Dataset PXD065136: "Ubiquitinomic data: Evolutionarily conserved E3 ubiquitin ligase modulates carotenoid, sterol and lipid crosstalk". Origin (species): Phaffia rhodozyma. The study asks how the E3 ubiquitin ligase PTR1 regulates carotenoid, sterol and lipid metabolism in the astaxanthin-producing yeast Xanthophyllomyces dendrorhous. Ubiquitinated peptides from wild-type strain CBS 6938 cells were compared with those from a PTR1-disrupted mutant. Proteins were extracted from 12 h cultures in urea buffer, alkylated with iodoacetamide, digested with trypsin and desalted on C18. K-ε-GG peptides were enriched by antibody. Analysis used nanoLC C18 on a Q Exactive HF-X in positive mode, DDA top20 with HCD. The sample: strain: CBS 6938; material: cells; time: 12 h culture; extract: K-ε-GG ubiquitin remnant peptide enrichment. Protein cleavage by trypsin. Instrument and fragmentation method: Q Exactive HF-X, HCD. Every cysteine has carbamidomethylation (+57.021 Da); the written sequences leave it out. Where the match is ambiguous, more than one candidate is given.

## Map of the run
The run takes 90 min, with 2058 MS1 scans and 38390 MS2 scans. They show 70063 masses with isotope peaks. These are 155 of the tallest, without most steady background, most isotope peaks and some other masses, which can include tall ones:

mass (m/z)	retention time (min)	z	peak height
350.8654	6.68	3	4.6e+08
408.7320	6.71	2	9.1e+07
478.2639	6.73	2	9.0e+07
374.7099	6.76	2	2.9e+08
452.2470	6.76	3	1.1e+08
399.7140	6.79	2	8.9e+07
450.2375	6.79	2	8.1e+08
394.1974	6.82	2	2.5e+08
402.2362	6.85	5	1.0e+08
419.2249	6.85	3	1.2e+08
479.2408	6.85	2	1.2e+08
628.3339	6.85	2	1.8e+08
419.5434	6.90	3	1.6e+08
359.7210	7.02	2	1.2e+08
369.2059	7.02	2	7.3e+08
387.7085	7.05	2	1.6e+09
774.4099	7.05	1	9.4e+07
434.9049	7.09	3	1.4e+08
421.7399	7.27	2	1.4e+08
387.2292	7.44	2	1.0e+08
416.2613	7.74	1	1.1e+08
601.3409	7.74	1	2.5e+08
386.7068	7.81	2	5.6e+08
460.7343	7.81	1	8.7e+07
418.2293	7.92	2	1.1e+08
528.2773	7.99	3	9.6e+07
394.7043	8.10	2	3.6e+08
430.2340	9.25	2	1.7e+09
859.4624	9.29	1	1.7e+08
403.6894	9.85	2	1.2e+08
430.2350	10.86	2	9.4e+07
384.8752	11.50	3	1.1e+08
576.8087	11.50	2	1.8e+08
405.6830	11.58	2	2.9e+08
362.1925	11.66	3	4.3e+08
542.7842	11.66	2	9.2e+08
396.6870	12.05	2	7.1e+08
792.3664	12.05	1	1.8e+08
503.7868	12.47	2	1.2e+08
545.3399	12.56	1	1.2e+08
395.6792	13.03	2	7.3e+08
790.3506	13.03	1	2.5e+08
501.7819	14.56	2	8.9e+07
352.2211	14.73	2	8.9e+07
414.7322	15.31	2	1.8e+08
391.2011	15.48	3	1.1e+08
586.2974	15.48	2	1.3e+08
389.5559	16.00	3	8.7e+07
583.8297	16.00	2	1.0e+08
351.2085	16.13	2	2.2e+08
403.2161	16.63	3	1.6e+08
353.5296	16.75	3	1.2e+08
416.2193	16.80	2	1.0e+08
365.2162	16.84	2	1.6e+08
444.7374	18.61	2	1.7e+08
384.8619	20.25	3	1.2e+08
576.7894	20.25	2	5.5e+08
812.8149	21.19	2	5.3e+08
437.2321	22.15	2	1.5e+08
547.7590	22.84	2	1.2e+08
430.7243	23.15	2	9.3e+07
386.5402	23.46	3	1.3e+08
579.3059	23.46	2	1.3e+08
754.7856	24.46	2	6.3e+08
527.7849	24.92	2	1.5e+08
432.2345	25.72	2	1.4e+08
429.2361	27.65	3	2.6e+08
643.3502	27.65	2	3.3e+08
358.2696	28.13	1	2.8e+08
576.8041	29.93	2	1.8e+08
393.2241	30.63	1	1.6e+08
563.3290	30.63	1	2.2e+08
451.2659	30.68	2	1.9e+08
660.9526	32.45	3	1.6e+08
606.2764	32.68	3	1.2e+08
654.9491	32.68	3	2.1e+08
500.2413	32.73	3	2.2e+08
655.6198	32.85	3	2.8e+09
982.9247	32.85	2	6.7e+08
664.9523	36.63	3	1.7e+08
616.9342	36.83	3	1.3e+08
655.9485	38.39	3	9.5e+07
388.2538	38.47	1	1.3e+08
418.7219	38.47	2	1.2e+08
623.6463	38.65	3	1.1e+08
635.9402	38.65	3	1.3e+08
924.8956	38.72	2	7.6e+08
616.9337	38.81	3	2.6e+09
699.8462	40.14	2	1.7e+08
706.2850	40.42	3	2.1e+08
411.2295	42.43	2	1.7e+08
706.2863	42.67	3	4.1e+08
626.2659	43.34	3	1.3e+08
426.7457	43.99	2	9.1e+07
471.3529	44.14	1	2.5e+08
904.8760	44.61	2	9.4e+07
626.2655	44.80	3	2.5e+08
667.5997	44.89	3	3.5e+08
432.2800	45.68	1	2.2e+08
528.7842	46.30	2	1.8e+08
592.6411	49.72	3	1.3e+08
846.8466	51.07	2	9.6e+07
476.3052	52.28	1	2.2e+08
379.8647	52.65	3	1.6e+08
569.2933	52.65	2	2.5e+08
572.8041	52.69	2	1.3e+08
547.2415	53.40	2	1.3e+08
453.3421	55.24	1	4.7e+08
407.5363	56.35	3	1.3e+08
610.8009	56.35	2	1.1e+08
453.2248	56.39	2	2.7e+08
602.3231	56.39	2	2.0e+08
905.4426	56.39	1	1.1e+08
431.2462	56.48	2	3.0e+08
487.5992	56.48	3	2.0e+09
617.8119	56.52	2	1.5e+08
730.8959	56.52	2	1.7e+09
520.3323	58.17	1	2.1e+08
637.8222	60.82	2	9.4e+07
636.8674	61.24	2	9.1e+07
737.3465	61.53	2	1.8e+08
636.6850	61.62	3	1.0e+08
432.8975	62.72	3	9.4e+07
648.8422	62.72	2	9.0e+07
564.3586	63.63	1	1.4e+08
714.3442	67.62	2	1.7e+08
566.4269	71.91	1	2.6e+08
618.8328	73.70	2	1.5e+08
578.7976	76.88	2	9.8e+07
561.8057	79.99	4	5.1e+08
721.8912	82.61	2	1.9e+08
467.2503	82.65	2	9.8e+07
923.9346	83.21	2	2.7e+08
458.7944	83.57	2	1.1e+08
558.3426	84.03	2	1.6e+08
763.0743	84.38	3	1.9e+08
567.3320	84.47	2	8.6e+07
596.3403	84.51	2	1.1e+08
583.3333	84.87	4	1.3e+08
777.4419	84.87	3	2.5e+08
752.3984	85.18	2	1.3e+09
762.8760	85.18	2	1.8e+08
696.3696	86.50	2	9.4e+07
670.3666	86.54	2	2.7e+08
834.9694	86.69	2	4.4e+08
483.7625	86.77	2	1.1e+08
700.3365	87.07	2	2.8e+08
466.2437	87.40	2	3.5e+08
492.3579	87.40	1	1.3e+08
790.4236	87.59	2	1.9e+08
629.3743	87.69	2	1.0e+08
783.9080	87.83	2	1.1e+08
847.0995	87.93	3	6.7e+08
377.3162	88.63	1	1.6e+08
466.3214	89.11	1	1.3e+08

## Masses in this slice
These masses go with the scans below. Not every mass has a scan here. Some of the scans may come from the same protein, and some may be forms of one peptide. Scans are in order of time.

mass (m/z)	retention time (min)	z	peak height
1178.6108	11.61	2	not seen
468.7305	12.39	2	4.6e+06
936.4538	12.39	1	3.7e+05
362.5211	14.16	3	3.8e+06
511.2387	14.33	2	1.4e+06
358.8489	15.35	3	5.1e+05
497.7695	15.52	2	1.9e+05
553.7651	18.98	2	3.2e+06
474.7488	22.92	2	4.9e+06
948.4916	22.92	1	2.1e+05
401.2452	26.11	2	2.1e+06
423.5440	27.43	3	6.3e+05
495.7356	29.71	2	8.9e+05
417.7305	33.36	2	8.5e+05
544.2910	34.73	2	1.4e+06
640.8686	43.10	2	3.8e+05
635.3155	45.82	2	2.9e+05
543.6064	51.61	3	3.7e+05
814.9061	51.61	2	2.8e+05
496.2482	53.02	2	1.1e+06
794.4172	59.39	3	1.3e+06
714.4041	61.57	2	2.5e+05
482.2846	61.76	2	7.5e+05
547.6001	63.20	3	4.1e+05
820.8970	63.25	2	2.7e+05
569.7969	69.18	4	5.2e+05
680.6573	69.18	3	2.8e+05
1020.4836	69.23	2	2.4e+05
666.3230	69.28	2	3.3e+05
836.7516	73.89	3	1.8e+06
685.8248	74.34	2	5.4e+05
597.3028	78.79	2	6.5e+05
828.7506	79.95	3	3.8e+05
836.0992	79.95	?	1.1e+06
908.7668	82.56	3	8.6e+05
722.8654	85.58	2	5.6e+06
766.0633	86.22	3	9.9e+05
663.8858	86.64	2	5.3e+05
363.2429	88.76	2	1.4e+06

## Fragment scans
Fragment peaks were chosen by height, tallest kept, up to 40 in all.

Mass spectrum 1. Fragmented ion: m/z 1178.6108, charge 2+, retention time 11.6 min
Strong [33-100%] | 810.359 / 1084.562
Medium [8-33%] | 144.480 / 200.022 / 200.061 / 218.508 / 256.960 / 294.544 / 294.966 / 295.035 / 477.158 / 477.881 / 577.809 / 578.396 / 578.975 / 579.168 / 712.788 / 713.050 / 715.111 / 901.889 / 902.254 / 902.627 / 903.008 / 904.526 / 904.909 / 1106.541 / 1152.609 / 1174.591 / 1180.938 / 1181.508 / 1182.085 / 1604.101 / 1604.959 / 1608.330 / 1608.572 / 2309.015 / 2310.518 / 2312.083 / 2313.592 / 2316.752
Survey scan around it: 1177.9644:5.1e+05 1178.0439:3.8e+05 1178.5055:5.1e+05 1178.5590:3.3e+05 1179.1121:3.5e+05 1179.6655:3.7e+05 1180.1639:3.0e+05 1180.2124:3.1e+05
Labelled peaks: none made
Candidates: unidentified

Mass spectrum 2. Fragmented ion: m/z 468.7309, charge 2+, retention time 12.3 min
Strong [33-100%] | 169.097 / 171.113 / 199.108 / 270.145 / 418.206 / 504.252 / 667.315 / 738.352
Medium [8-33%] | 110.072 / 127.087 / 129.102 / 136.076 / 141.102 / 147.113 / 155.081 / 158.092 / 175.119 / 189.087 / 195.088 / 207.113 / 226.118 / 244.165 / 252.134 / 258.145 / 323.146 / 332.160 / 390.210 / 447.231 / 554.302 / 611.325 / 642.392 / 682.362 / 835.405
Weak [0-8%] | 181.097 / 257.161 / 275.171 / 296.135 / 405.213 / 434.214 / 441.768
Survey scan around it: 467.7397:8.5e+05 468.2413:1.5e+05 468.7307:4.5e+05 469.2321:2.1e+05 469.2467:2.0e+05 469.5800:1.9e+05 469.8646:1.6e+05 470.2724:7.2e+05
Labelled peaks: 175.119 y1 +R, 390.210 y4 +SGA, 447.231 y5 +G, 504.252 y6 +G, 667.315 y7 +Y, 738.352 y8 +A, 835.405 y9 +P, 418.206 y9^2, 199.108 b2 +TP, 270.145 b3 +A, 158.092 y1-NH3, 181.097 b2-H2O, 252.134 b3-H2O, 171.113 a2, 141.102 internal PA-CO, 169.097 internal PA, 332.160 internal PAY, 136.076 immonium Y
Candidates:
- TPAYGGSGAR (0.99)
Protein: Transcription elongation factor SPT5 (A0A0F7SS46, Phaffia rhodozyma)

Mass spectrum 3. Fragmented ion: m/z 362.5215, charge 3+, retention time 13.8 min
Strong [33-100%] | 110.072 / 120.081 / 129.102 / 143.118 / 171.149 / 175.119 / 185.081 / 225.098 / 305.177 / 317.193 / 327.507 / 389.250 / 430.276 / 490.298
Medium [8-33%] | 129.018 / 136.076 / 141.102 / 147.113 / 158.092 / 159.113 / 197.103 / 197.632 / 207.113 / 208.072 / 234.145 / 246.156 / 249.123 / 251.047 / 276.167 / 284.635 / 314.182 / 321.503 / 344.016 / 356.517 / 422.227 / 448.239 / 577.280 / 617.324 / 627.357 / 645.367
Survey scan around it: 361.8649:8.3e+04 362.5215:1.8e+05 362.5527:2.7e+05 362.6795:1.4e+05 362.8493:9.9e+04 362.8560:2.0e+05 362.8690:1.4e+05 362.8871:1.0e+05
Labelled peaks: 175.119 y1 +R, 276.167 y2 +T, 389.250 y3 +L, 490.298 y4 +T, 627.357 y5 +H, 314.182 y5^2, 225.098 b2 +SH, 158.092 y1-NH3, 305.177 y5-H2O^2, 422.227 y7-H2O^2, 197.103 a2, 356.517 parent-H2O^3, 110.072 immonium H, 120.081 immonium F
Candidates:
- SHSFHTLTR (0.99)
Protein: DNA-directed RNA polymerase subunit beta (A0A0F7SEW2, Phaffia rhodozyma)

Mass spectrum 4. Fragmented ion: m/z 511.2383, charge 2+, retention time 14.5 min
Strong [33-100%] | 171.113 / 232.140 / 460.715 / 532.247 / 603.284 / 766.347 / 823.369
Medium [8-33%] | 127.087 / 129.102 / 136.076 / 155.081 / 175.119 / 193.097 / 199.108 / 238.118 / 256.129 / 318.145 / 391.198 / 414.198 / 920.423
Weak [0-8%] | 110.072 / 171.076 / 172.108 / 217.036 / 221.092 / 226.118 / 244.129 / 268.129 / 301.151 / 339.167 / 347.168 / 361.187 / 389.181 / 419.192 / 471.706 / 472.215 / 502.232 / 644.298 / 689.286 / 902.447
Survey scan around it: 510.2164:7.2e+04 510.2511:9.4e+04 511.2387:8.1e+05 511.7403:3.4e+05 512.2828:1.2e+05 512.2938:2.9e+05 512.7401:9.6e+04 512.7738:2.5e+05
Labelled peaks: 175.119 y1 +R, 232.140 y2 +G, 347.168 y3 +D, 532.247 y5 +AN, 603.284 y6 +A, 766.347 y7 +Y, 823.369 y8 +G, 920.423 y9 +P, 460.715 y9^2, 199.108 b2 +TP, 256.129 b3 +G, 419.192 b4 +Y, 238.118 b3-H2O, 472.215 b5-H2O, 171.113 a2, 391.198 a4, 502.232 parent-H2O^2, 127.087 internal PG-CO, 155.081 internal PG, 193.097 internal GY-CO, 221.092 internal GY, 318.145 internal PGY, 389.181 internal PGYA, 136.076 immonium Y
Candidates:
- TPGYAANDGR (0.99)
Protein: Transcription elongation factor SPT5 (A0A0F7SS46, Phaffia rhodozyma)

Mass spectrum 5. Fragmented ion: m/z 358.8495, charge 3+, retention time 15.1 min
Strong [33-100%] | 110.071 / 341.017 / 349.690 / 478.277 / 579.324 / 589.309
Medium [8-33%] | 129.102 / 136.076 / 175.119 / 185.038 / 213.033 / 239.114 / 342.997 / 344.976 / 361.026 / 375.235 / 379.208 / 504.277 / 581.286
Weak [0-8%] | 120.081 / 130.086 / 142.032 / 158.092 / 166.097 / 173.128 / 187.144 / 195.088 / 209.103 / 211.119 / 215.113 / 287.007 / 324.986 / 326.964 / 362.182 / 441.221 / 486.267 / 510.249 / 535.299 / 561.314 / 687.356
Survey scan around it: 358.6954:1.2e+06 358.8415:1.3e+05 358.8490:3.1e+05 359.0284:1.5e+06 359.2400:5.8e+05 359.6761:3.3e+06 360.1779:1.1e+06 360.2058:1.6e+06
Labelled peaks: none made
Candidates: unknown

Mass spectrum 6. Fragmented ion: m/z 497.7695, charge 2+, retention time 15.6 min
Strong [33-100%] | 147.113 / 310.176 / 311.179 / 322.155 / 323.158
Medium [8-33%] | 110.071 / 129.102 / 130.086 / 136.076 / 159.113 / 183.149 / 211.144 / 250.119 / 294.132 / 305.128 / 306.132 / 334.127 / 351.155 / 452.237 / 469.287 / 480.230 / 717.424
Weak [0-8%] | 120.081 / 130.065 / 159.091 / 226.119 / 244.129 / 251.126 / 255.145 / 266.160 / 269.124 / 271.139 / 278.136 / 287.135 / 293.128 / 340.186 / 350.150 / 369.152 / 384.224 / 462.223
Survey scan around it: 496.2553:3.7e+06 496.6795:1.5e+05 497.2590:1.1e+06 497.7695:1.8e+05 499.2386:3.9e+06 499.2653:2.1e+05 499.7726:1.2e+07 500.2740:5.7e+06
Labelled peaks: 147.113 y1 +K, 717.424 y6, 129.102 y1-H2O, 130.086 y1-NH3, 250.119 a2, 136.076 immonium Y
Candidates:
- NYGLK(gg)TGK (0.90)
Protein: DNA-directed RNA polymerase subunit beta (A0A0F7SEW2, Phaffia rhodozyma)

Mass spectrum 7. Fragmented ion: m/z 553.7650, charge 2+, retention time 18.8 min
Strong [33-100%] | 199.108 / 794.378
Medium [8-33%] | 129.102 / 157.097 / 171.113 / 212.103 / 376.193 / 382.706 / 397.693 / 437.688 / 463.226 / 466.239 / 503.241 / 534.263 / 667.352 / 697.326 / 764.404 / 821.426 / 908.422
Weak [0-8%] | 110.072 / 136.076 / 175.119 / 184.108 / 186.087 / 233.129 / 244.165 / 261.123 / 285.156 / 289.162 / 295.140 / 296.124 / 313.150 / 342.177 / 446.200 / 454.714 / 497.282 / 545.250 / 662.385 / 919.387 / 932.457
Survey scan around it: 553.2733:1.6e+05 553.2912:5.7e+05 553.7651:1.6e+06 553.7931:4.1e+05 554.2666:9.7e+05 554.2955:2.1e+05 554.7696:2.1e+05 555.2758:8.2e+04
Labelled peaks: 175.119 y1 +R, 289.162 y3 +GG, 376.193 y4 +S, 463.226 y5 +S, 534.263 y6 +A, 697.326 y7 +Y, 794.378 y8 +P, 397.693 y8^2, 908.422 y9 +N, 454.714 y9^2, 503.241 y10^2 +P, 199.108 b2 +TP, 313.150 b3 +N, 446.200 y5-NH3, 295.140 b3-H2O, 296.124 b3-NH3, 171.113 a2, 285.156 a3, 545.250 parent-NH3^2, 184.108 internal PN-CO, 212.103 internal PN, 233.129 internal PY-CO, 261.123 internal PY, 136.076 immonium Y
Candidates:
- TPNPYASSGGR (0.99)
Protein: Transcription elongation factor SPT5 (A0A0F7SS46, Phaffia rhodozyma)

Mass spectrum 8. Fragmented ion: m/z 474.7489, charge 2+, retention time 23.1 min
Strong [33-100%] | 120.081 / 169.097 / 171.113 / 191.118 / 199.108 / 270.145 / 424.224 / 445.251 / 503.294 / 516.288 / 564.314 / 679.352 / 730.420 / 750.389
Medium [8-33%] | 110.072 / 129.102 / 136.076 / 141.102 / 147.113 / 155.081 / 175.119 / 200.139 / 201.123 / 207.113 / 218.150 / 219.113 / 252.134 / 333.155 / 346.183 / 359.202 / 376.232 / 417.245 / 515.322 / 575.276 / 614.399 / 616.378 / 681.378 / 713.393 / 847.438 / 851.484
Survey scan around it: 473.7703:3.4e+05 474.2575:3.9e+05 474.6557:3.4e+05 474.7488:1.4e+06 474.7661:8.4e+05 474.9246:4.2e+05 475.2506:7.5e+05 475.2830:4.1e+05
Labelled peaks: 175.119 y1 +R, 346.183 y3 +GN, 445.251 y4 +V, 516.288 y5 +A, 679.352 y6 +Y, 750.389 y7 +A, 847.438 y8 +P, 424.224 y8^2, 199.108 b2 +TP, 270.145 b3 +A, 252.134 b3-H2O, 171.113 a2, 141.102 internal PA-CO, 169.097 internal PA, 136.076 immonium Y
Candidates:
- TPAYAVGNR (0.99)
Protein: Transcription elongation factor SPT5 (A0A0F7SS46, Phaffia rhodozyma)

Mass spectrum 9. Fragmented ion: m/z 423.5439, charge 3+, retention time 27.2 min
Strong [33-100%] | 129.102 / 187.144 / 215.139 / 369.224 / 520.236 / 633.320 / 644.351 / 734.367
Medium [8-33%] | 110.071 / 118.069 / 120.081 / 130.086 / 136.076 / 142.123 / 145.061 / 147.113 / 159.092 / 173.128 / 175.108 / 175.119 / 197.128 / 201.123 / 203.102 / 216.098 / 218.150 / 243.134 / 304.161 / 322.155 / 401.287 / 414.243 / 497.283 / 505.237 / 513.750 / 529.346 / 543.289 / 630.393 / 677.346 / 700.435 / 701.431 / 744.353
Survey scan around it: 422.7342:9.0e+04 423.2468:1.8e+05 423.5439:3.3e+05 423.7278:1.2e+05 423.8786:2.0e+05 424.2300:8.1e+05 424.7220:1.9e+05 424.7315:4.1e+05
Labelled peaks: 147.113 y1 +K, 218.150 y2 +A, 677.346 y6, 513.750 y8^2 +WY, 243.134 b2 +LE, 129.102 y1-H2O, 130.086 y1-NH3, 201.123 y2-NH3, 505.237 y8-NH3^2, 215.139 a2, 110.071 immonium H, 136.076 immonium Y, 159.092 immonium W
Candidates:
- LEWYNHAHAK (0.80)
- anything else (0.20)
Protein: Proteasome subunit beta (A0A0F7SQU6, Phaffia rhodozyma), if the peptide is right

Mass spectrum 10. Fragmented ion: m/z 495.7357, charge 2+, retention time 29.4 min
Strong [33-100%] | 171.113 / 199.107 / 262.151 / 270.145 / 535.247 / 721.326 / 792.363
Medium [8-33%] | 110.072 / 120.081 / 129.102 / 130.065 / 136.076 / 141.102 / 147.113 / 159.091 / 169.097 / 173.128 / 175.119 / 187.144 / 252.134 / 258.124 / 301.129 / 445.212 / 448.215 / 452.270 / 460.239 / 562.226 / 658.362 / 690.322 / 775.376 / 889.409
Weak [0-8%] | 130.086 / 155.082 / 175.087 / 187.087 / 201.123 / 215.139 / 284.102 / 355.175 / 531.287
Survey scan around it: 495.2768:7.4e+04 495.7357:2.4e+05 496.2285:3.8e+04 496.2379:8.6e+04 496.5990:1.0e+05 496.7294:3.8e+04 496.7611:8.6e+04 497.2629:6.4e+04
Labelled peaks: 175.119 y1 +R, 262.151 y2 +S, 448.215 y4 +AD, 535.247 y5 +S, 721.326 y6 +W, 792.363 y7 +A, 889.409 y8 +P, 445.212 y8^2, 199.107 b2 +TP, 270.145 b3 +A, 252.134 b3-H2O, 171.113 a2, 141.102 internal PA-CO, 169.097 internal PA, 258.124 internal AW, 355.175 internal PAW, 159.091 immonium W
Candidates:
- TPAWSADSR (0.99)
Protein: Transcription elongation factor SPT5 (A0A0F7SS46, Phaffia rhodozyma)

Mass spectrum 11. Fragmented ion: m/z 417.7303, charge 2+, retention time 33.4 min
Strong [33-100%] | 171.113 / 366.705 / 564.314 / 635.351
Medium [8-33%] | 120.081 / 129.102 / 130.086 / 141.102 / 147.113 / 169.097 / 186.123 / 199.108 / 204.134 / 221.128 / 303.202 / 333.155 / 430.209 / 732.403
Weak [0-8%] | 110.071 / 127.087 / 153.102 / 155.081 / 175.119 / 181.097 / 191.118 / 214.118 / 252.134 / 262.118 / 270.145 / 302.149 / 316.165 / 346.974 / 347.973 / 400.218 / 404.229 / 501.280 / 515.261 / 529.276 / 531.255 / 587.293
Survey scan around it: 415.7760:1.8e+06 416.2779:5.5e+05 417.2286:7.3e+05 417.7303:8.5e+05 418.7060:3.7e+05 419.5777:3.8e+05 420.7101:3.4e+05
Labelled peaks: 147.113 y1 +K, 204.134 y2 +G, 303.202 y3 +V, 564.314 y5 +FN, 635.351 y6 +A, 732.403 y7 +P, 366.705 y7^2, 199.108 b2 +TP, 270.145 b3 +A, 531.255 b5 +FN, 129.102 y1-H2O, 130.086 y1-NH3, 186.123 y2-H2O, 400.218 y4-NH3, 181.097 b2-H2O, 252.134 b3-H2O, 171.113 a2, 141.102 internal PA-CO, 169.097 internal PA, 214.118 internal NV, 262.118 internal FN, 316.165 internal PAF, 333.155 internal AFN, 430.209 internal PAFN, 529.276 internal PAFNV, 120.081 immonium F
Candidates:
- TPAFNVGK as its M+1 isotope (0.99)
Protein: Transcription elongation factor SPT5 (A0A0F7SS46, Phaffia rhodozyma)

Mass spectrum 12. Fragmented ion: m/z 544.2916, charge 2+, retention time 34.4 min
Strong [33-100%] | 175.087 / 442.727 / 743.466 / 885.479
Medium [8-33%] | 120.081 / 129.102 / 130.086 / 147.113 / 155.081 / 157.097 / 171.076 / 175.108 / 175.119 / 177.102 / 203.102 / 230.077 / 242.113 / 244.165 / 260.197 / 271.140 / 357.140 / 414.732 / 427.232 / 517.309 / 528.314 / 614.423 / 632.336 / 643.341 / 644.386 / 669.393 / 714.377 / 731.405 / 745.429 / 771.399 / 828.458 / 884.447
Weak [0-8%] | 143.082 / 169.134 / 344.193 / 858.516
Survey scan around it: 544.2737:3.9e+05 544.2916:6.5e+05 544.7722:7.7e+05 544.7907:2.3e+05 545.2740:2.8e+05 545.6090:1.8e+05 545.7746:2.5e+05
Labelled peaks: 175.119 y1 +R, 517.309 y4 +QLT, 632.336 y5 +D, 731.405 y6 +V, 828.458 y7 +P, 414.732 y7^2, 885.479 y8 +G, 203.102 b2 +TT, 714.377 y6-NH3, 242.113 b3-H2O, 175.108 a2
Candidates:
- TTGPVDQLTR (0.99)
Protein: DNA-directed RNA polymerase subunit beta (A0A0F7SEW2, Phaffia rhodozyma)

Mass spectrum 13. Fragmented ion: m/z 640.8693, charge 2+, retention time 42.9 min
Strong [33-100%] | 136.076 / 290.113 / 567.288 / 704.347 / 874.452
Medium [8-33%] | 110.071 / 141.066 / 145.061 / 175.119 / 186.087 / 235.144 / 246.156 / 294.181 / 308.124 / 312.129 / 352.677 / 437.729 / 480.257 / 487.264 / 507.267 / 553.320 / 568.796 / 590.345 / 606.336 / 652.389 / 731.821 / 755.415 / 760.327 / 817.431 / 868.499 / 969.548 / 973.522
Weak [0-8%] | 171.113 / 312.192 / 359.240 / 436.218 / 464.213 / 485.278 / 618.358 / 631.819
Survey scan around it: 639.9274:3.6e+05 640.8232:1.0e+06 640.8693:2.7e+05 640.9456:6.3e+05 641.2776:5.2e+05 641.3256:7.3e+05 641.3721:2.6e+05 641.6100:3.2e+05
Labelled peaks: 175.119 y1 +R, 618.358 y5, 755.415 y6 +H, 868.499 y7 +L, 969.548 y8 +T, 485.278 y8^2, 590.345 y10^2 +PL, 312.192 b3 +TPL, 294.181 b3-H2O, 171.113 a2, 110.071 immonium H
Candidates:
- TPLTLHQTLTR (0.99)
Protein: Apurinic-apyrimidinic endonuclease 1 (A0A0F7SP65, Phaffia rhodozyma)
Probably mixed in: GSYVGIHSTGFR/2 at m/z 640.82, with 145.061 b2, 308.124 b3, 464.213 b5, 480.257 y4, 567.288 y5, 704.347 y6, 817.431 y7, 874.452 y8, 973.522 y9

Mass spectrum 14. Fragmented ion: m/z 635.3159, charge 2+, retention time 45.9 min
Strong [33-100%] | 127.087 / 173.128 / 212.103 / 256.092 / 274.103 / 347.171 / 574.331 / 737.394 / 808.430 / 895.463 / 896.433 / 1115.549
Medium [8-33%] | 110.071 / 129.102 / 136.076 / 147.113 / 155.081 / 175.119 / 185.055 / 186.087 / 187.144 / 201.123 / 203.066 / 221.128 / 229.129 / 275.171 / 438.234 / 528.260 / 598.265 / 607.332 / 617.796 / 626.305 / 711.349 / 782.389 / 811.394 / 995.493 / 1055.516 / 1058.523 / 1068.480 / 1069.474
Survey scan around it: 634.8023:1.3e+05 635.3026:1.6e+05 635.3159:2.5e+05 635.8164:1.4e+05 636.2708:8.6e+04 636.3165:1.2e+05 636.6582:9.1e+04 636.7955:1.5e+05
Labelled peaks: 175.119 y1 +R, 574.331 y5, 737.394 y6 +Y, 808.430 y7 +A, 895.463 y8 +S, 1058.523 y9 +Y, 1115.549 y10 +G, 155.081 b2 +GP, 212.103 b3 +G, 127.087 a2, 626.305 parent-H2O^2, 136.076 immonium Y
Candidates:
- GPGYSAYGTQIR (0.99)
Protein: DNA-directed RNA polymerase subunit beta (A0A0F7SEW2, Phaffia rhodozyma)
Probably mixed in: DSAVNAICYGAK/2 at m/z 634.80, with 147.113 y1, 203.066 b2, 274.103 b3, 275.171 y3, 438.234 y4, 598.265 y5, 711.349 y6, 782.389 y7, 896.433 y8, 995.493 y9

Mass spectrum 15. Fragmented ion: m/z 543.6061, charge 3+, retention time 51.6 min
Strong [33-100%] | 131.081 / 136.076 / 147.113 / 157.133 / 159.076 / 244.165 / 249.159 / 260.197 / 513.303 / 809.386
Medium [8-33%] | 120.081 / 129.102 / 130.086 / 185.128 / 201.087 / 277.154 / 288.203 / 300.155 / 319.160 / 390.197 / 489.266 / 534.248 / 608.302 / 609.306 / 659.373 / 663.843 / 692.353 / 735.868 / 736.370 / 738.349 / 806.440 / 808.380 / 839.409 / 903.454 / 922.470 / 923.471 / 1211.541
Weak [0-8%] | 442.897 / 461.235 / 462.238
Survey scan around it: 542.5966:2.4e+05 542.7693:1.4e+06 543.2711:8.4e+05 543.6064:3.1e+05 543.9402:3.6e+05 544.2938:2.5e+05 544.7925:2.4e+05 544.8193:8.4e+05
Labelled peaks: 147.113 y1 +K, 260.197 y2 +I, 489.266 y5 +GGD, 659.373 y7 +GI, 806.440 y8 +F, 663.843 y13^2, 692.353 y14^2 +G, 735.868 y15^2 +S, 159.076 b2 +SA, 129.102 y1-H2O, 130.086 y1-NH3, 131.081 a2, 120.081 immonium F, 736.370 y15^2+i
Candidates:
- SASGPATNHFGIGGDIK (0.99)
Protein: DNA-directed RNA polymerase subunit beta (A0A0F7SEW2, Phaffia rhodozyma)
Probably mixed in: YLAEFAAGDK/2 at m/z 542.77, with 277.154 b2, 319.160 y3, 390.197 y4, 461.235 y5, 608.302 y6, 808.380 y8

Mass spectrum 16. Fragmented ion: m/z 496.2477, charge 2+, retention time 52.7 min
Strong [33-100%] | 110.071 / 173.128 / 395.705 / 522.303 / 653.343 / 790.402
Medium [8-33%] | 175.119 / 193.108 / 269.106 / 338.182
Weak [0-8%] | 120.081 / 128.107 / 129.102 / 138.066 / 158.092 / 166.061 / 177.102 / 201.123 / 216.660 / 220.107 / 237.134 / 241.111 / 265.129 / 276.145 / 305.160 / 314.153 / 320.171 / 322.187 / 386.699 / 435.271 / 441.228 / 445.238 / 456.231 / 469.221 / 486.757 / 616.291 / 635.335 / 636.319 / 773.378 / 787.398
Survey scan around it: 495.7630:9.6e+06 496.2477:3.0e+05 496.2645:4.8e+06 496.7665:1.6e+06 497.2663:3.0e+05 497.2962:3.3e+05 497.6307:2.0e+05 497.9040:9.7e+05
Labelled peaks: 787.398 y7, 129.102 y1-H2O, 177.102 a2, 120.081 immonium F
Candidates:
- GFGYGTVYK (0.50)
- anything else (0.50)
Protein: DNA-directed RNA polymerase subunit beta (A0A0F7SEW2, Phaffia rhodozyma), if the peptide is right
Probably mixed in: TVHMSLFR/2 at m/z 495.76, with 175.119 y1, 201.123 b2, 322.187 y2, 338.182 b3, 435.271 y3, 469.221 b4, 522.303 y4, 653.343 y5, 790.402 y6

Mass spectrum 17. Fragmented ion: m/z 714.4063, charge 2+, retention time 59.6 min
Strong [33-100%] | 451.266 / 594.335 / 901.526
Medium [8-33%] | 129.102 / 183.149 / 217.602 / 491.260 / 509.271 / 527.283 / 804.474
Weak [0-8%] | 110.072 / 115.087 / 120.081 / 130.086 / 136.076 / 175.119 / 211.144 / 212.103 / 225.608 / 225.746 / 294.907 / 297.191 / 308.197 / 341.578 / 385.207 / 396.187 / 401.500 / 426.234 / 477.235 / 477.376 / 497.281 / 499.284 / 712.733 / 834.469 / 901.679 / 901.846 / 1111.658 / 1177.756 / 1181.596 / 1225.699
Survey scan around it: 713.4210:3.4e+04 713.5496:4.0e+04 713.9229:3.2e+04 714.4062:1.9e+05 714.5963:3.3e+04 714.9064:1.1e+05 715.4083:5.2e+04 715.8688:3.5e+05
Labelled peaks: 175.119 y1 +R, 497.281 y4 +PPQ, 594.335 y5 +P, 804.474 y7 +PL, 901.526 y8 +P, 451.266 y8^2, 1111.658 y10 +PL, 1225.699 y12 +GG, 527.283 b6, 834.469 b9 +PPL, 396.187 b5-H2O, 509.271 b6-H2O, 499.284 a6, 183.149 internal PL-CO, 211.144 internal PL, 212.103 internal GGP, 308.197 internal PLP
Candidates:
- TTGGPLPPLPPPQR (0.99)
Protein: Invasion-inducing protein TIAM1/CDC24 and related RhoGEF GTPases (A0A0F7SET9, Phaffia rhodozyma)

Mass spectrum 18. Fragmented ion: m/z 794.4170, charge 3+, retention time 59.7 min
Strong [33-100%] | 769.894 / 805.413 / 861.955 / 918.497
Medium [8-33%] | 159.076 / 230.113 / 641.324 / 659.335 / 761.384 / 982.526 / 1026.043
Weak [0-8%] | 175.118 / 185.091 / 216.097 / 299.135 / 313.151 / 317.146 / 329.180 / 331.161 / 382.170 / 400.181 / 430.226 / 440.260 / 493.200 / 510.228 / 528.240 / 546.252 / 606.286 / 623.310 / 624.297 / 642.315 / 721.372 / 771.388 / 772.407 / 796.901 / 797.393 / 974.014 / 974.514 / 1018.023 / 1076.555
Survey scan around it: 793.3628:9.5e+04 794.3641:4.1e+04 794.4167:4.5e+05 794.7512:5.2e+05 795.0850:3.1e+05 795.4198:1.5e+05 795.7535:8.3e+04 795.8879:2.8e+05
Labelled peaks: 175.118 y1 +R, 440.260 y4 +PAP, 721.372 y14^2, 769.894 y15^2 +P, 805.413 y16^2 +A, 861.955 y17^2 +I, 918.497 y18^2 +L, 982.526 y19^2 +Q, 1026.043 y20^2 +S, 159.076 b2 +TG, 230.113 b3 +A, 331.161 b4 +T, 546.252 b6 +SQ, 659.335 b7 +L, 761.384 y15-NH3^2, 796.901 y16-NH3^2, 974.014 y19-NH3^2, 313.151 b4-H2O, 400.181 b5-H2O, 528.240 b6-H2O, 641.324 b7-H2O, 642.315 b7-NH3, 185.091 internal PS, 216.097 internal SQ, 299.135 internal TSQ-H2O, 317.146 internal TSQ, 329.180 internal SQL, 430.226 internal TSQL, 974.514 y19-NH3^2+i
Candidates:
- TGATSQLIAPSGQFANSGPRPAPR (0.90)
Protein: Transcription elongation factor SPT5 (A0A0F7SS46, Phaffia rhodozyma)

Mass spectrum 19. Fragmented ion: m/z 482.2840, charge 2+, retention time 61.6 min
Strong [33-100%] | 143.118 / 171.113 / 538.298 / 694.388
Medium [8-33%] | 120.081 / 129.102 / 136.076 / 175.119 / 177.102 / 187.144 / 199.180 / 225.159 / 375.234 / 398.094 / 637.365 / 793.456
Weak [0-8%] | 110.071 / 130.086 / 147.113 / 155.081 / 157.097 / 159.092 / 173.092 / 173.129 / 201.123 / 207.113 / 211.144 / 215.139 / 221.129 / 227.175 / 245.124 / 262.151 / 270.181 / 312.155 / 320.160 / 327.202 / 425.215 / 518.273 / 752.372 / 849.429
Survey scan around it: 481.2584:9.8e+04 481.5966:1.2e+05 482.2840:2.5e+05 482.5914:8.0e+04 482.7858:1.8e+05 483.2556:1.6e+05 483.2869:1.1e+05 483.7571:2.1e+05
Labelled peaks: 175.119 y1 +R, 262.151 y2 +S, 375.234 y3 +I, 538.298 y4 +Y, 637.365 y5 +V, 694.388 y6 +G, 793.456 y7 +V, 171.113 b2 +GL, 270.181 b3 +V, 327.202 b4 +G, 245.124 y2-NH3, 143.118 a2, 129.102 internal VG-CO, 157.097 internal VG, 173.129 internal IS-CO, 201.123 internal IS, 320.160 internal GVY, 136.076 immonium Y
Candidates:
- GLVGVYISR (0.99)
Protein: Transcription elongation factor SPT5 (A0A0F7SS46, Phaffia rhodozyma)

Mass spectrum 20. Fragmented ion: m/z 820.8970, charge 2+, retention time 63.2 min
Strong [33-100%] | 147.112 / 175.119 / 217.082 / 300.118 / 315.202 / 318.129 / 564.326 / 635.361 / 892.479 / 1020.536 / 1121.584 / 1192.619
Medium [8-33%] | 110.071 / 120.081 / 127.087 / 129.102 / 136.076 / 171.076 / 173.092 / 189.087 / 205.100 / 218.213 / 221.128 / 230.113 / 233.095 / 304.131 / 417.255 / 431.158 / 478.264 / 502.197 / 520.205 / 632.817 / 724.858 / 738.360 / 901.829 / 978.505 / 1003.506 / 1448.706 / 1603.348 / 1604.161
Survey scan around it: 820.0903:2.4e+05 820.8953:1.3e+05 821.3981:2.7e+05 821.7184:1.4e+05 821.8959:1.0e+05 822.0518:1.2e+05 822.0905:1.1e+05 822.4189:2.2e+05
Labelled peaks: 175.119 y1 +R, 417.255 y2 +K(gg), 564.326 y3 +F, 635.361 y4 +A, 892.479 y6 +AW, 1020.536 y7 +Q, 1121.584 y8 +T, 1192.619 y9 +A, 217.082 b2 +TD, 318.129 b3 +T, 520.205 b5 +MA, 1003.506 y7-NH3, 300.118 b3-H2O, 431.158 b4-H2O, 502.197 b5-H2O, 189.087 a2, 173.092 internal AT, 205.100 internal TM-CO, 230.113 internal TQ, 233.095 internal TM, 304.131 internal TMA, 120.081 immonium F
Candidates:
- TDTMATQAWAFK(gg)R (0.99)
Protein: Synaptobrevin homolog YKT6 (A0A0F7SUB4, Phaffia rhodozyma)

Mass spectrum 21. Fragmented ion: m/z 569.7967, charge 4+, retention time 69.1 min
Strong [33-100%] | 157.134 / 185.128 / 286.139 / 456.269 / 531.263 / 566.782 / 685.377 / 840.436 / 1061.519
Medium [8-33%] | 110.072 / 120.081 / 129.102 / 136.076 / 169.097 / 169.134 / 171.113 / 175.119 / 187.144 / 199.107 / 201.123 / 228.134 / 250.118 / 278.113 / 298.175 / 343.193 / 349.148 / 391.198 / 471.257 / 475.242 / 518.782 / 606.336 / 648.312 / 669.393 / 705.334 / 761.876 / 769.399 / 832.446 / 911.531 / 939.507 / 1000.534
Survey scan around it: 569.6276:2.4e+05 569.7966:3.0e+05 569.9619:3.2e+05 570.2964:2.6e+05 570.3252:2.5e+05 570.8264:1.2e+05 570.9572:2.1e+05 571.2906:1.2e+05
Labelled peaks: 175.119 y1 +R, 475.242 y3 +YH, 685.377 y5 +PI, 343.193 y5^2, 832.446 y6 +F, 1000.534 y8 +PA, 185.128 b2 +AI, 157.134 a2, 110.072 immonium H, 120.081 immonium F, 136.076 immonium Y
Candidates:
- AITPGGHPLDTSQPAFPIYHR as its M+1 isotope (0.90)
Protein: Uncharacterized protein (A0A0F7ST70, Phaffia rhodozyma)

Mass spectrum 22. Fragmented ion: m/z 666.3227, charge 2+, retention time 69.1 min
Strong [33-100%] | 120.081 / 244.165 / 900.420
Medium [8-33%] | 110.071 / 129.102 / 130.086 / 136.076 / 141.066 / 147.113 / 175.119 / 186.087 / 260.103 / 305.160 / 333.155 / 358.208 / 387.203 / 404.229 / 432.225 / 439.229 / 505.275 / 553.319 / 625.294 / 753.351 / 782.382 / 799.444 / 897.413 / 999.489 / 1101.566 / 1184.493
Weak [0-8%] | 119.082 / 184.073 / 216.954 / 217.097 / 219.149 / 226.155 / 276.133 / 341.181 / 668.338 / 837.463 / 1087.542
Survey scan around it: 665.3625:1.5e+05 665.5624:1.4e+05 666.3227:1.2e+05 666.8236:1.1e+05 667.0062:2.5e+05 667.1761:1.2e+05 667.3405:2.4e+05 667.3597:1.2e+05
Labelled peaks: 175.119 y1 +R, 439.229 y3 +TY, 625.294 y5 +GE, 753.351 y6 +Q, 900.420 y7 +F, 999.489 y8 +V, 186.087 b3 +GGA, 333.155 b4 +F, 432.225 b5 +V, 305.160 a4, 404.229 a5, 276.133 internal FQ, 120.081 immonium F, 136.076 immonium Y
Candidates:
- GGAFVFQGETYR (0.99)
Protein: Transcription elongation factor SPT5 (A0A0F7SS46, Phaffia rhodozyma)

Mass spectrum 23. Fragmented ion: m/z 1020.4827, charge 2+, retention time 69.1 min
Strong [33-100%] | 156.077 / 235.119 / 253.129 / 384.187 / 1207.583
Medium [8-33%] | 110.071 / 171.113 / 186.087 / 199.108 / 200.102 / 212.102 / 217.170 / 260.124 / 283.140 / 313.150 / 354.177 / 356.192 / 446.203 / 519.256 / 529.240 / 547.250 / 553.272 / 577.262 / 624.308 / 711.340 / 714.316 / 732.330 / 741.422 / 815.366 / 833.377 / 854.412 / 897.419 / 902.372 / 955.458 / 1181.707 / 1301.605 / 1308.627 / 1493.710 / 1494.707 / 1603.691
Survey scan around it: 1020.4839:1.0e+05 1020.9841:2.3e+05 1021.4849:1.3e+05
Labelled peaks: 156.077 y1 +H, 253.129 y2 +P, 354.177 y3 +T, 553.272 y6 +GAA, 624.308 y7 +A, 711.340 y8 +S, 897.419 y9 +W, 1207.583 y13, 1308.627 y14 +T, 1493.710 y17 +GGA, 199.108 b2 +TP, 313.150 b3 +N, 384.187 b4 +A, 547.250 b5 +Y, 732.330 b8 +GGA, 833.377 b9 +T, 235.119 y2-H2O, 529.240 b5-H2O, 714.316 b8-H2O, 815.366 b9-H2O, 171.113 a2, 356.192 a4, 519.256 a5, 186.087 internal NA, 200.102 internal AGA, 212.102 internal PN, 283.140 internal PNA, 446.203 internal PNAY, 110.071 immonium H, 1494.707 y17+i
Candidates:
- TPNAYGGATPGGVWSAGAATPH (0.99)
Protein: Transcription elongation factor SPT5 (A0A0F7SS46, Phaffia rhodozyma)

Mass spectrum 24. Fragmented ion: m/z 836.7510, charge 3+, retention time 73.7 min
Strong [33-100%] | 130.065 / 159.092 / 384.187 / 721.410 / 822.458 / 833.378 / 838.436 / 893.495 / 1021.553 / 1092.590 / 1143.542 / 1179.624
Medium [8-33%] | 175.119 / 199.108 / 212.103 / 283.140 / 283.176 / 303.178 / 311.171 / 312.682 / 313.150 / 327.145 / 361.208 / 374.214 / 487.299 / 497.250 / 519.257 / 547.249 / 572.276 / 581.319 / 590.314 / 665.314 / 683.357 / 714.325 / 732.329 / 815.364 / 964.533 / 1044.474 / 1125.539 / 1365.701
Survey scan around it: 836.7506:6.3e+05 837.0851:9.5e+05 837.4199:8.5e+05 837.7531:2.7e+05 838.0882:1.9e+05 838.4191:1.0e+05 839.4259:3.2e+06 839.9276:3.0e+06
Against scan 23, this peptide measures about 468.28 Da heavier. The peaks in common include that scan's b2, b3, b4, b5, b8 and b9. Moved by the same mass: scan 23's y2 to 721.410 (y7 here), y3 to 822.458 (y8 here), y6 to 1021.553 (y11 here), y7 to 1092.590 (y12 here), y8 to 1179.624 (y13 here).
Labelled peaks: 175.119 y1 +R, 303.178 y3 +GA, 374.214 y4 +A, 487.299 y5 +L, 312.682 y6^2 +H, 721.410 y7 +P, 361.208 y7^2, 822.458 y8 +T, 893.495 y9 +A, 964.533 y10 +A, 1021.553 y11 +G, 1092.590 y12 +A, 1179.624 y13 +S, 590.314 y13^2, 1365.701 y14 +W, 683.357 y14^2, 838.436 y18^2, 199.108 b2 +TP, 313.150 b3 +N, 384.187 b4 +A, 547.249 b5 +Y, 732.329 b8 +GGA, 833.378 b9 +T, 1044.474 b12 +PGG, 1143.542 b13 +V, 714.325 b8-H2O, 815.364 b9-H2O, 1125.539 b13-H2O, 519.257 a5, 212.103 internal PN, 283.140 internal PNA, 311.171 internal PGGV, 497.250 internal PGGVW, 159.092 immonium W
Candidates:
- TPNAYGGATPGGVWSAGAATPHLAGAR (0.90)
- PTNAYGGATPGGVWSAGAATPHLAGAR (0.05)
The peaks leave doubt about the order of one residue pair.
Protein: Transcription elongation factor SPT5 (A0A0F7SS46, Phaffia rhodozyma)

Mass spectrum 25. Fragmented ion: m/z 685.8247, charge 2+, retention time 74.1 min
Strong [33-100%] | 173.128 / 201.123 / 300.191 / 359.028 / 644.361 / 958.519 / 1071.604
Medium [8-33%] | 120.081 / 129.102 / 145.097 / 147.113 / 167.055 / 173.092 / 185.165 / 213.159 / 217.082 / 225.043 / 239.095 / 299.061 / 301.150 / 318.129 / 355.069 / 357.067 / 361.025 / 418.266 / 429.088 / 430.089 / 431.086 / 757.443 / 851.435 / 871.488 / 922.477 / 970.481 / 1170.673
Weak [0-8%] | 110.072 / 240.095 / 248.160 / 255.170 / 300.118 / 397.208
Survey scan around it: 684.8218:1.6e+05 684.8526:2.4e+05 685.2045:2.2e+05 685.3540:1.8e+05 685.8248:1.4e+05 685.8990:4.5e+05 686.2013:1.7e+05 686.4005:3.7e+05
Relative to scan 20, the neutral mass is about 270.14 Da lighter. Recurring here: scan 20's b2 and b3. Moved by the same mass: scan 20's y2 to 147.113 (y1 here), y8 to 851.435 (y7 here), y9 to 922.477 (y8 here).
Labelled peaks: 147.113 y1 +K, 851.435 y7, 922.477 y8 +A, 217.082 b2 +TD, 318.129 b3 +T, 129.102 y1-H2O, 300.118 b3-H2O, 120.081 immonium F
Candidates:
- TDTMATQAWAFK (0.90)
Protein: Synaptobrevin homolog YKT6 (A0A0F7SUB4, Phaffia rhodozyma)
Probably mixed in: TVVISNIPEGLTK/2 at m/z 685.90, with 201.123 b2, 248.160 y2, 300.191 b3, 418.266 y4, 644.361 y6, 757.443 y7, 871.488 y8, 958.519 y9, 1071.604 y10, 1170.673 y11

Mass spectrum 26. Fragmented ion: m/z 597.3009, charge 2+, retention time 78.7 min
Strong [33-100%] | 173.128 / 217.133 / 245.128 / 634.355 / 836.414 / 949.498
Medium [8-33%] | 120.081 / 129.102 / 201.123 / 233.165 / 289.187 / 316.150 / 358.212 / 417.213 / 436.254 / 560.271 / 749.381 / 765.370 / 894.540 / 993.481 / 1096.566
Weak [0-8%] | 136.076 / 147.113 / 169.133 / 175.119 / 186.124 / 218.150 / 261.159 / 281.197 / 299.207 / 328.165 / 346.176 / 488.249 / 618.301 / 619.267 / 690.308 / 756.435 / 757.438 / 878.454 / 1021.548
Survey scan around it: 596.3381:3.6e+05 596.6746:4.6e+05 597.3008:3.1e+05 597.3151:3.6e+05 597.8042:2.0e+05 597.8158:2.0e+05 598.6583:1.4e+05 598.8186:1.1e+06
Labelled peaks: 175.119 y1 +R, 618.301 y5, 765.370 y6 +F, 878.454 y7 +L, 993.481 y8 +D, 201.123 b2 +TV, 316.150 b3 +D, 173.128 a2, 120.081 immonium F
Candidates:
- TVDLFTMNPR (0.99)
Protein: Invasion-inducing protein TIAM1/CDC24 and related RhoGEF GTPases (A0A0F7SET9, Phaffia rhodozyma)

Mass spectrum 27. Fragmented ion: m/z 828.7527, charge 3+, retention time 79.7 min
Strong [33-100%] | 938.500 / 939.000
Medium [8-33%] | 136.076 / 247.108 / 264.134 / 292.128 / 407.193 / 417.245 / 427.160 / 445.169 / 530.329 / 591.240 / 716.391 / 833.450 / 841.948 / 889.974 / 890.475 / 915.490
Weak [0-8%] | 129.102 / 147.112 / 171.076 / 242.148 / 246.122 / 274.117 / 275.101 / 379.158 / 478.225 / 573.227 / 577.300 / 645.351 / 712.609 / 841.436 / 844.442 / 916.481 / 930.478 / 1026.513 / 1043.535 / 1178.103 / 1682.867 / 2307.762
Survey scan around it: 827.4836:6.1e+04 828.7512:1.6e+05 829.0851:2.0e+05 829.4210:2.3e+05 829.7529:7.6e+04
Labelled peaks: 147.112 y1 +K, 417.245 y4 +GNV, 530.329 y5 +L, 645.351 y6 +D, 716.391 y7 +A, 844.442 y8 +Q, 915.490 y9 +A, 1043.535 y10 +Q, 841.436 y15^2, 889.974 y16^2 +P, 938.500 y17^2 +P, 292.128 b2 +QY, 379.158 b3 +S, 129.102 y1-H2O, 1026.513 y10-NH3, 274.117 b2-H2O, 275.101 b2-NH3, 591.240 b5-H2O, 264.134 a2, 407.193 internal PPPD, 478.225 internal PPPDA, 136.076 immonium Y, 890.475 y16^2+i
Candidates:
- QYSTEPPPDALK(gg)QAQADLGNVK (0.99)
Protein: Synaptobrevin homolog YKT6 (A0A0F7SUB4, Phaffia rhodozyma)

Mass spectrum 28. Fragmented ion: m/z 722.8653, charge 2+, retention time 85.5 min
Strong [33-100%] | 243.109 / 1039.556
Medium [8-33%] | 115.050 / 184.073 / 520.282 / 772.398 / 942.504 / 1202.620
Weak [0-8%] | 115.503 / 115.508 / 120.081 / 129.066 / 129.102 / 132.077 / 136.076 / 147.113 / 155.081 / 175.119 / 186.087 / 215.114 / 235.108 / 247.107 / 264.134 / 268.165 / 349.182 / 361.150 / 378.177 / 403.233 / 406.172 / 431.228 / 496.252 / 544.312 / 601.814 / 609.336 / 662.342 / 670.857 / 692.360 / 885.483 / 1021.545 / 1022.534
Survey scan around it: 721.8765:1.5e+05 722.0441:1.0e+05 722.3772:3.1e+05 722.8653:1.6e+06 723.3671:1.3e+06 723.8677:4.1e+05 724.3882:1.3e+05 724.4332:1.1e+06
Labelled peaks: 175.119 y1 +R, 349.182 y3 +SS, 496.252 y4 +F, 609.336 y5 +L, 772.398 y6 +Y, 885.483 y7 +L, 942.504 y8 +G, 1039.556 y9 +P, 520.282 y9^2, 1202.620 y10 +Y, 601.814 y10^2, 115.050 b2 +GG, 243.109 b3 +Q, 406.172 b4 +Y, 1021.545 y9-H2O, 1022.534 y9-NH3, 215.114 a3, 378.177 a4, 155.081 internal PG, 186.087 internal GQ, 235.108 internal FS, 268.165 internal PGL, 431.228 internal YPGL, 544.312 internal PGLYL, 120.081 immonium F, 136.076 immonium Y
Candidates:
- GGQYPGLYLFSSR (0.99)
Protein: DNA-directed RNA polymerase subunit beta (A0A0F7SEW2, Phaffia rhodozyma)

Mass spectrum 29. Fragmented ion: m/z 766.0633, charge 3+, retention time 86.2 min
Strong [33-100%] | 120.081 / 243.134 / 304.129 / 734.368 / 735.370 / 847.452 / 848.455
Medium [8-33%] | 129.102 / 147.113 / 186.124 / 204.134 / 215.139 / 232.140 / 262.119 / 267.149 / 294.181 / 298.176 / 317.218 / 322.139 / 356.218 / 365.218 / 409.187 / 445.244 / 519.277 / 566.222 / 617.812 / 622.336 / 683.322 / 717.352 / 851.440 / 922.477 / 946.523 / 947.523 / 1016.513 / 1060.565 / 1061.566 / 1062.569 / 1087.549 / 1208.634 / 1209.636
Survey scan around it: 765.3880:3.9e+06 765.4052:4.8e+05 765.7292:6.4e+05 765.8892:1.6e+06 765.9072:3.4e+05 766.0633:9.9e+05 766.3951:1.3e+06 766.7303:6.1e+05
Labelled peaks: 147.113 y1 +K, 294.181 y2 +F, 365.218 y3 +A, 622.336 y5 +AW, 851.440 y7 +TQ, 922.477 y8 +A, 243.134 b2 +IE, 356.218 b3 +L, 129.102 y1-H2O, 215.139 a2, 120.081 immonium F
Candidates:
- IELLVDK(gg)TDTMATQAWAFK as its M+1 isotope (0.90)
Protein: Synaptobrevin homolog YKT6 (A0A0F7SUB4, Phaffia rhodozyma)

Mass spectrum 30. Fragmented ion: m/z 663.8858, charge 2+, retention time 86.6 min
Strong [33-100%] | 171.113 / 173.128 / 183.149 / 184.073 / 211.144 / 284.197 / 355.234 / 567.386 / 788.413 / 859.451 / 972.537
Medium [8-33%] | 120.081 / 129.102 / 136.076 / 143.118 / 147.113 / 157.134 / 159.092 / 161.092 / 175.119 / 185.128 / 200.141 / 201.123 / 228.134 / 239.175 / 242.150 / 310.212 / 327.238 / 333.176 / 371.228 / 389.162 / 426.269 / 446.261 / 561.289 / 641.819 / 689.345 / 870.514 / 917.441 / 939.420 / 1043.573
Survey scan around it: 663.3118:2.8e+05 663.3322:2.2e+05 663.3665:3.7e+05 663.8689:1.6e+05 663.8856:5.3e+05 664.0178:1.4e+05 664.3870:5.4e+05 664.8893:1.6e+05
Labelled peaks: 147.113 y1 +K, 333.176 y3 +GE, 446.261 y4 +I, 561.289 y5 +D, 689.345 y6 +Q, 788.413 y7 +V, 859.451 y8 +A, 972.537 y9 +L, 1043.573 y10 +A, 171.113 b2 +GL, 284.197 b3 +L, 355.234 b4 +A, 129.102 y1-H2O, 143.118 a2, 327.238 a4
Candidates:
- GLLALAVQDIGEK (0.99)
Protein: DNA-directed RNA polymerase subunit beta (A0A0F7SEW2, Phaffia rhodozyma)

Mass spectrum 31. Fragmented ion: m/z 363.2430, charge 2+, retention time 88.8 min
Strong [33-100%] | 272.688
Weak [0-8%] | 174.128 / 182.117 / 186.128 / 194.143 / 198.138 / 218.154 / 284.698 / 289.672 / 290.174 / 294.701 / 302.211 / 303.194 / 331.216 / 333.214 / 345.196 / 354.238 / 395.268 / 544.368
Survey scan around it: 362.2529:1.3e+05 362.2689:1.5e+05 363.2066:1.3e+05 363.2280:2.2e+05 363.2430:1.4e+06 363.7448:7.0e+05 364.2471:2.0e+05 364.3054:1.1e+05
Labelled peaks: none made
Candidates: none found

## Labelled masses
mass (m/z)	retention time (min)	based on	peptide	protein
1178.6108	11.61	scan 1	unlabelled	-
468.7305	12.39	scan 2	TPAYGGSGAR	Transcription elongation factor SPT5 (A0A0F7SS46)
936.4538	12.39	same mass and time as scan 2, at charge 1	TPAYGGSGAR	Transcription elongation factor SPT5 (A0A0F7SS46)
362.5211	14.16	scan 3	SHSFHTLTR	DNA-directed RNA polymerase subunit beta (A0A0F7SEW2)
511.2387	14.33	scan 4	TPGYAANDGR	Transcription elongation factor SPT5 (A0A0F7SS46)
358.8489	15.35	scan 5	unlabelled	-
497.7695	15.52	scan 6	NYGLK(gg)TGK	DNA-directed RNA polymerase subunit beta (A0A0F7SEW2)
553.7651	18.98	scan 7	TPNPYASSGGR	Transcription elongation factor SPT5 (A0A0F7SS46)
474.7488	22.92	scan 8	TPAYAVGNR	Transcription elongation factor SPT5 (A0A0F7SS46)
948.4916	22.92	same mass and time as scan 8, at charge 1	TPAYAVGNR	Transcription elongation factor SPT5 (A0A0F7SS46)
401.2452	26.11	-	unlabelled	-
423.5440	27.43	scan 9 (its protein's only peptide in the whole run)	LEWYNHAHAK (uncertain)	Proteasome subunit beta (A0A0F7SQU6), if the peptide is right (rests on one peptide)
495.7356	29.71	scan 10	TPAWSADSR	Transcription elongation factor SPT5 (A0A0F7SS46)
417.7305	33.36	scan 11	TPAFNVGK as its M+1 isotope	Transcription elongation factor SPT5 (A0A0F7SS46)
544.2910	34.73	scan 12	TTGPVDQLTR	DNA-directed RNA polymerase subunit beta (A0A0F7SEW2)
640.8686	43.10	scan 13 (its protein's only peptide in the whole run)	TPLTLHQTLTR	Apurinic-apyrimidinic endonuclease 1 (A0A0F7SP65) (rests on one peptide)
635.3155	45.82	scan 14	GPGYSAYGTQIR	DNA-directed RNA polymerase subunit beta (A0A0F7SEW2)
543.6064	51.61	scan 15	SASGPATNHFGIGGDIK	DNA-directed RNA polymerase subunit beta (A0A0F7SEW2)
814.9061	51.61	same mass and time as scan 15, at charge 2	SASGPATNHFGIGGDIK	DNA-directed RNA polymerase subunit beta (A0A0F7SEW2)
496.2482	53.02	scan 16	GFGYGTVYK (only a guess)	DNA-directed RNA polymerase subunit beta (A0A0F7SEW2), if the peptide is right
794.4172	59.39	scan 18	TGATSQLIAPSGQFANSGPRPAPR	Transcription elongation factor SPT5 (A0A0F7SS46)
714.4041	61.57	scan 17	TTGGPLPPLPPPQR	Invasion-inducing protein TIAM1/CDC24 and related RhoGEF GTPases (A0A0F7SET9)
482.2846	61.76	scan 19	GLVGVYISR	Transcription elongation factor SPT5 (A0A0F7SS46)
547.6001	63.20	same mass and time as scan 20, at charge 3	TDTMATQAWAFK(gg)R	Synaptobrevin homolog YKT6 (A0A0F7SUB4)
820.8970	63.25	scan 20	TDTMATQAWAFK(gg)R	Synaptobrevin homolog YKT6 (A0A0F7SUB4)
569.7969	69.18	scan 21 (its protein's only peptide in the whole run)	AITPGGHPLDTSQPAFPIYHR as its M+1 isotope	Uncharacterized protein (A0A0F7ST70) (rests on one peptide)
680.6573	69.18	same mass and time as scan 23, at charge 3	TPNAYGGATPGGVWSAGAATPH	Transcription elongation factor SPT5 (A0A0F7SS46)
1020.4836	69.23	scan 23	TPNAYGGATPGGVWSAGAATPH	Transcription elongation factor SPT5 (A0A0F7SS46)
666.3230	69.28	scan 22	GGAFVFQGETYR	Transcription elongation factor SPT5 (A0A0F7SS46)
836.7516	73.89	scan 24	TPNAYGGATPGGVWSAGAATPHLAGAR	Transcription elongation factor SPT5 (A0A0F7SS46)
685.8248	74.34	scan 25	TDTMATQAWAFK	Synaptobrevin homolog YKT6 (A0A0F7SUB4)
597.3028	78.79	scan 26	TVDLFTMNPR	Invasion-inducing protein TIAM1/CDC24 and related RhoGEF GTPases (A0A0F7SET9)
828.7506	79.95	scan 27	QYSTEPPPDALK(gg)QAQADLGNVK	Synaptobrevin homolog YKT6 (A0A0F7SUB4)
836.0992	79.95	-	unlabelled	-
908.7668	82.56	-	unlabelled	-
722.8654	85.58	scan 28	GGQYPGLYLFSSR	DNA-directed RNA polymerase subunit beta (A0A0F7SEW2)
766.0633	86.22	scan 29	IELLVDK(gg)TDTMATQAWAFK as its M+1 isotope	Synaptobrevin homolog YKT6 (A0A0F7SUB4)
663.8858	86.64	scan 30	GLLALAVQDIGEK	DNA-directed RNA polymerase subunit beta (A0A0F7SEW2)
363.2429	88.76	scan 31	unlabelled	-

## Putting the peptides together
- Scans 2, 4, 7, 8, 10, 11, 18, 19, 22, 23 and 24: 11 peptides of Transcription elongation factor SPT5 (A0A0F7SS46, Phaffia rhodozyma). These scans cover residues 268-276, 390-401, 778-801 and 828-911 of its 1184 residues.
- Scans 3, 6, 12, 14, 15, 28 and 30: 7 peptides of DNA-directed RNA polymerase subunit beta (A0A0F7SEW2, Phaffia rhodozyma). These scans cover residues 18-26, 68-80, 224-235, 313-320, 629-641, 826-842 and 1058-1067 of its 1203 residues. Scan 16 may belong here too.
- Scans 17 and 26: 2 peptides of Invasion-inducing protein TIAM1/CDC24 and related RhoGEF GTPases (A0A0F7SET9, Phaffia rhodozyma). These scans cover residues 331-340 and 595-608 of its 965 residues.
- Scans 20, 25, 27 and 29: 4 peptides of Synaptobrevin homolog YKT6 (A0A0F7SUB4, Phaffia rhodozyma). These scans cover residues 116-137 and 154-173 of its 225 residues.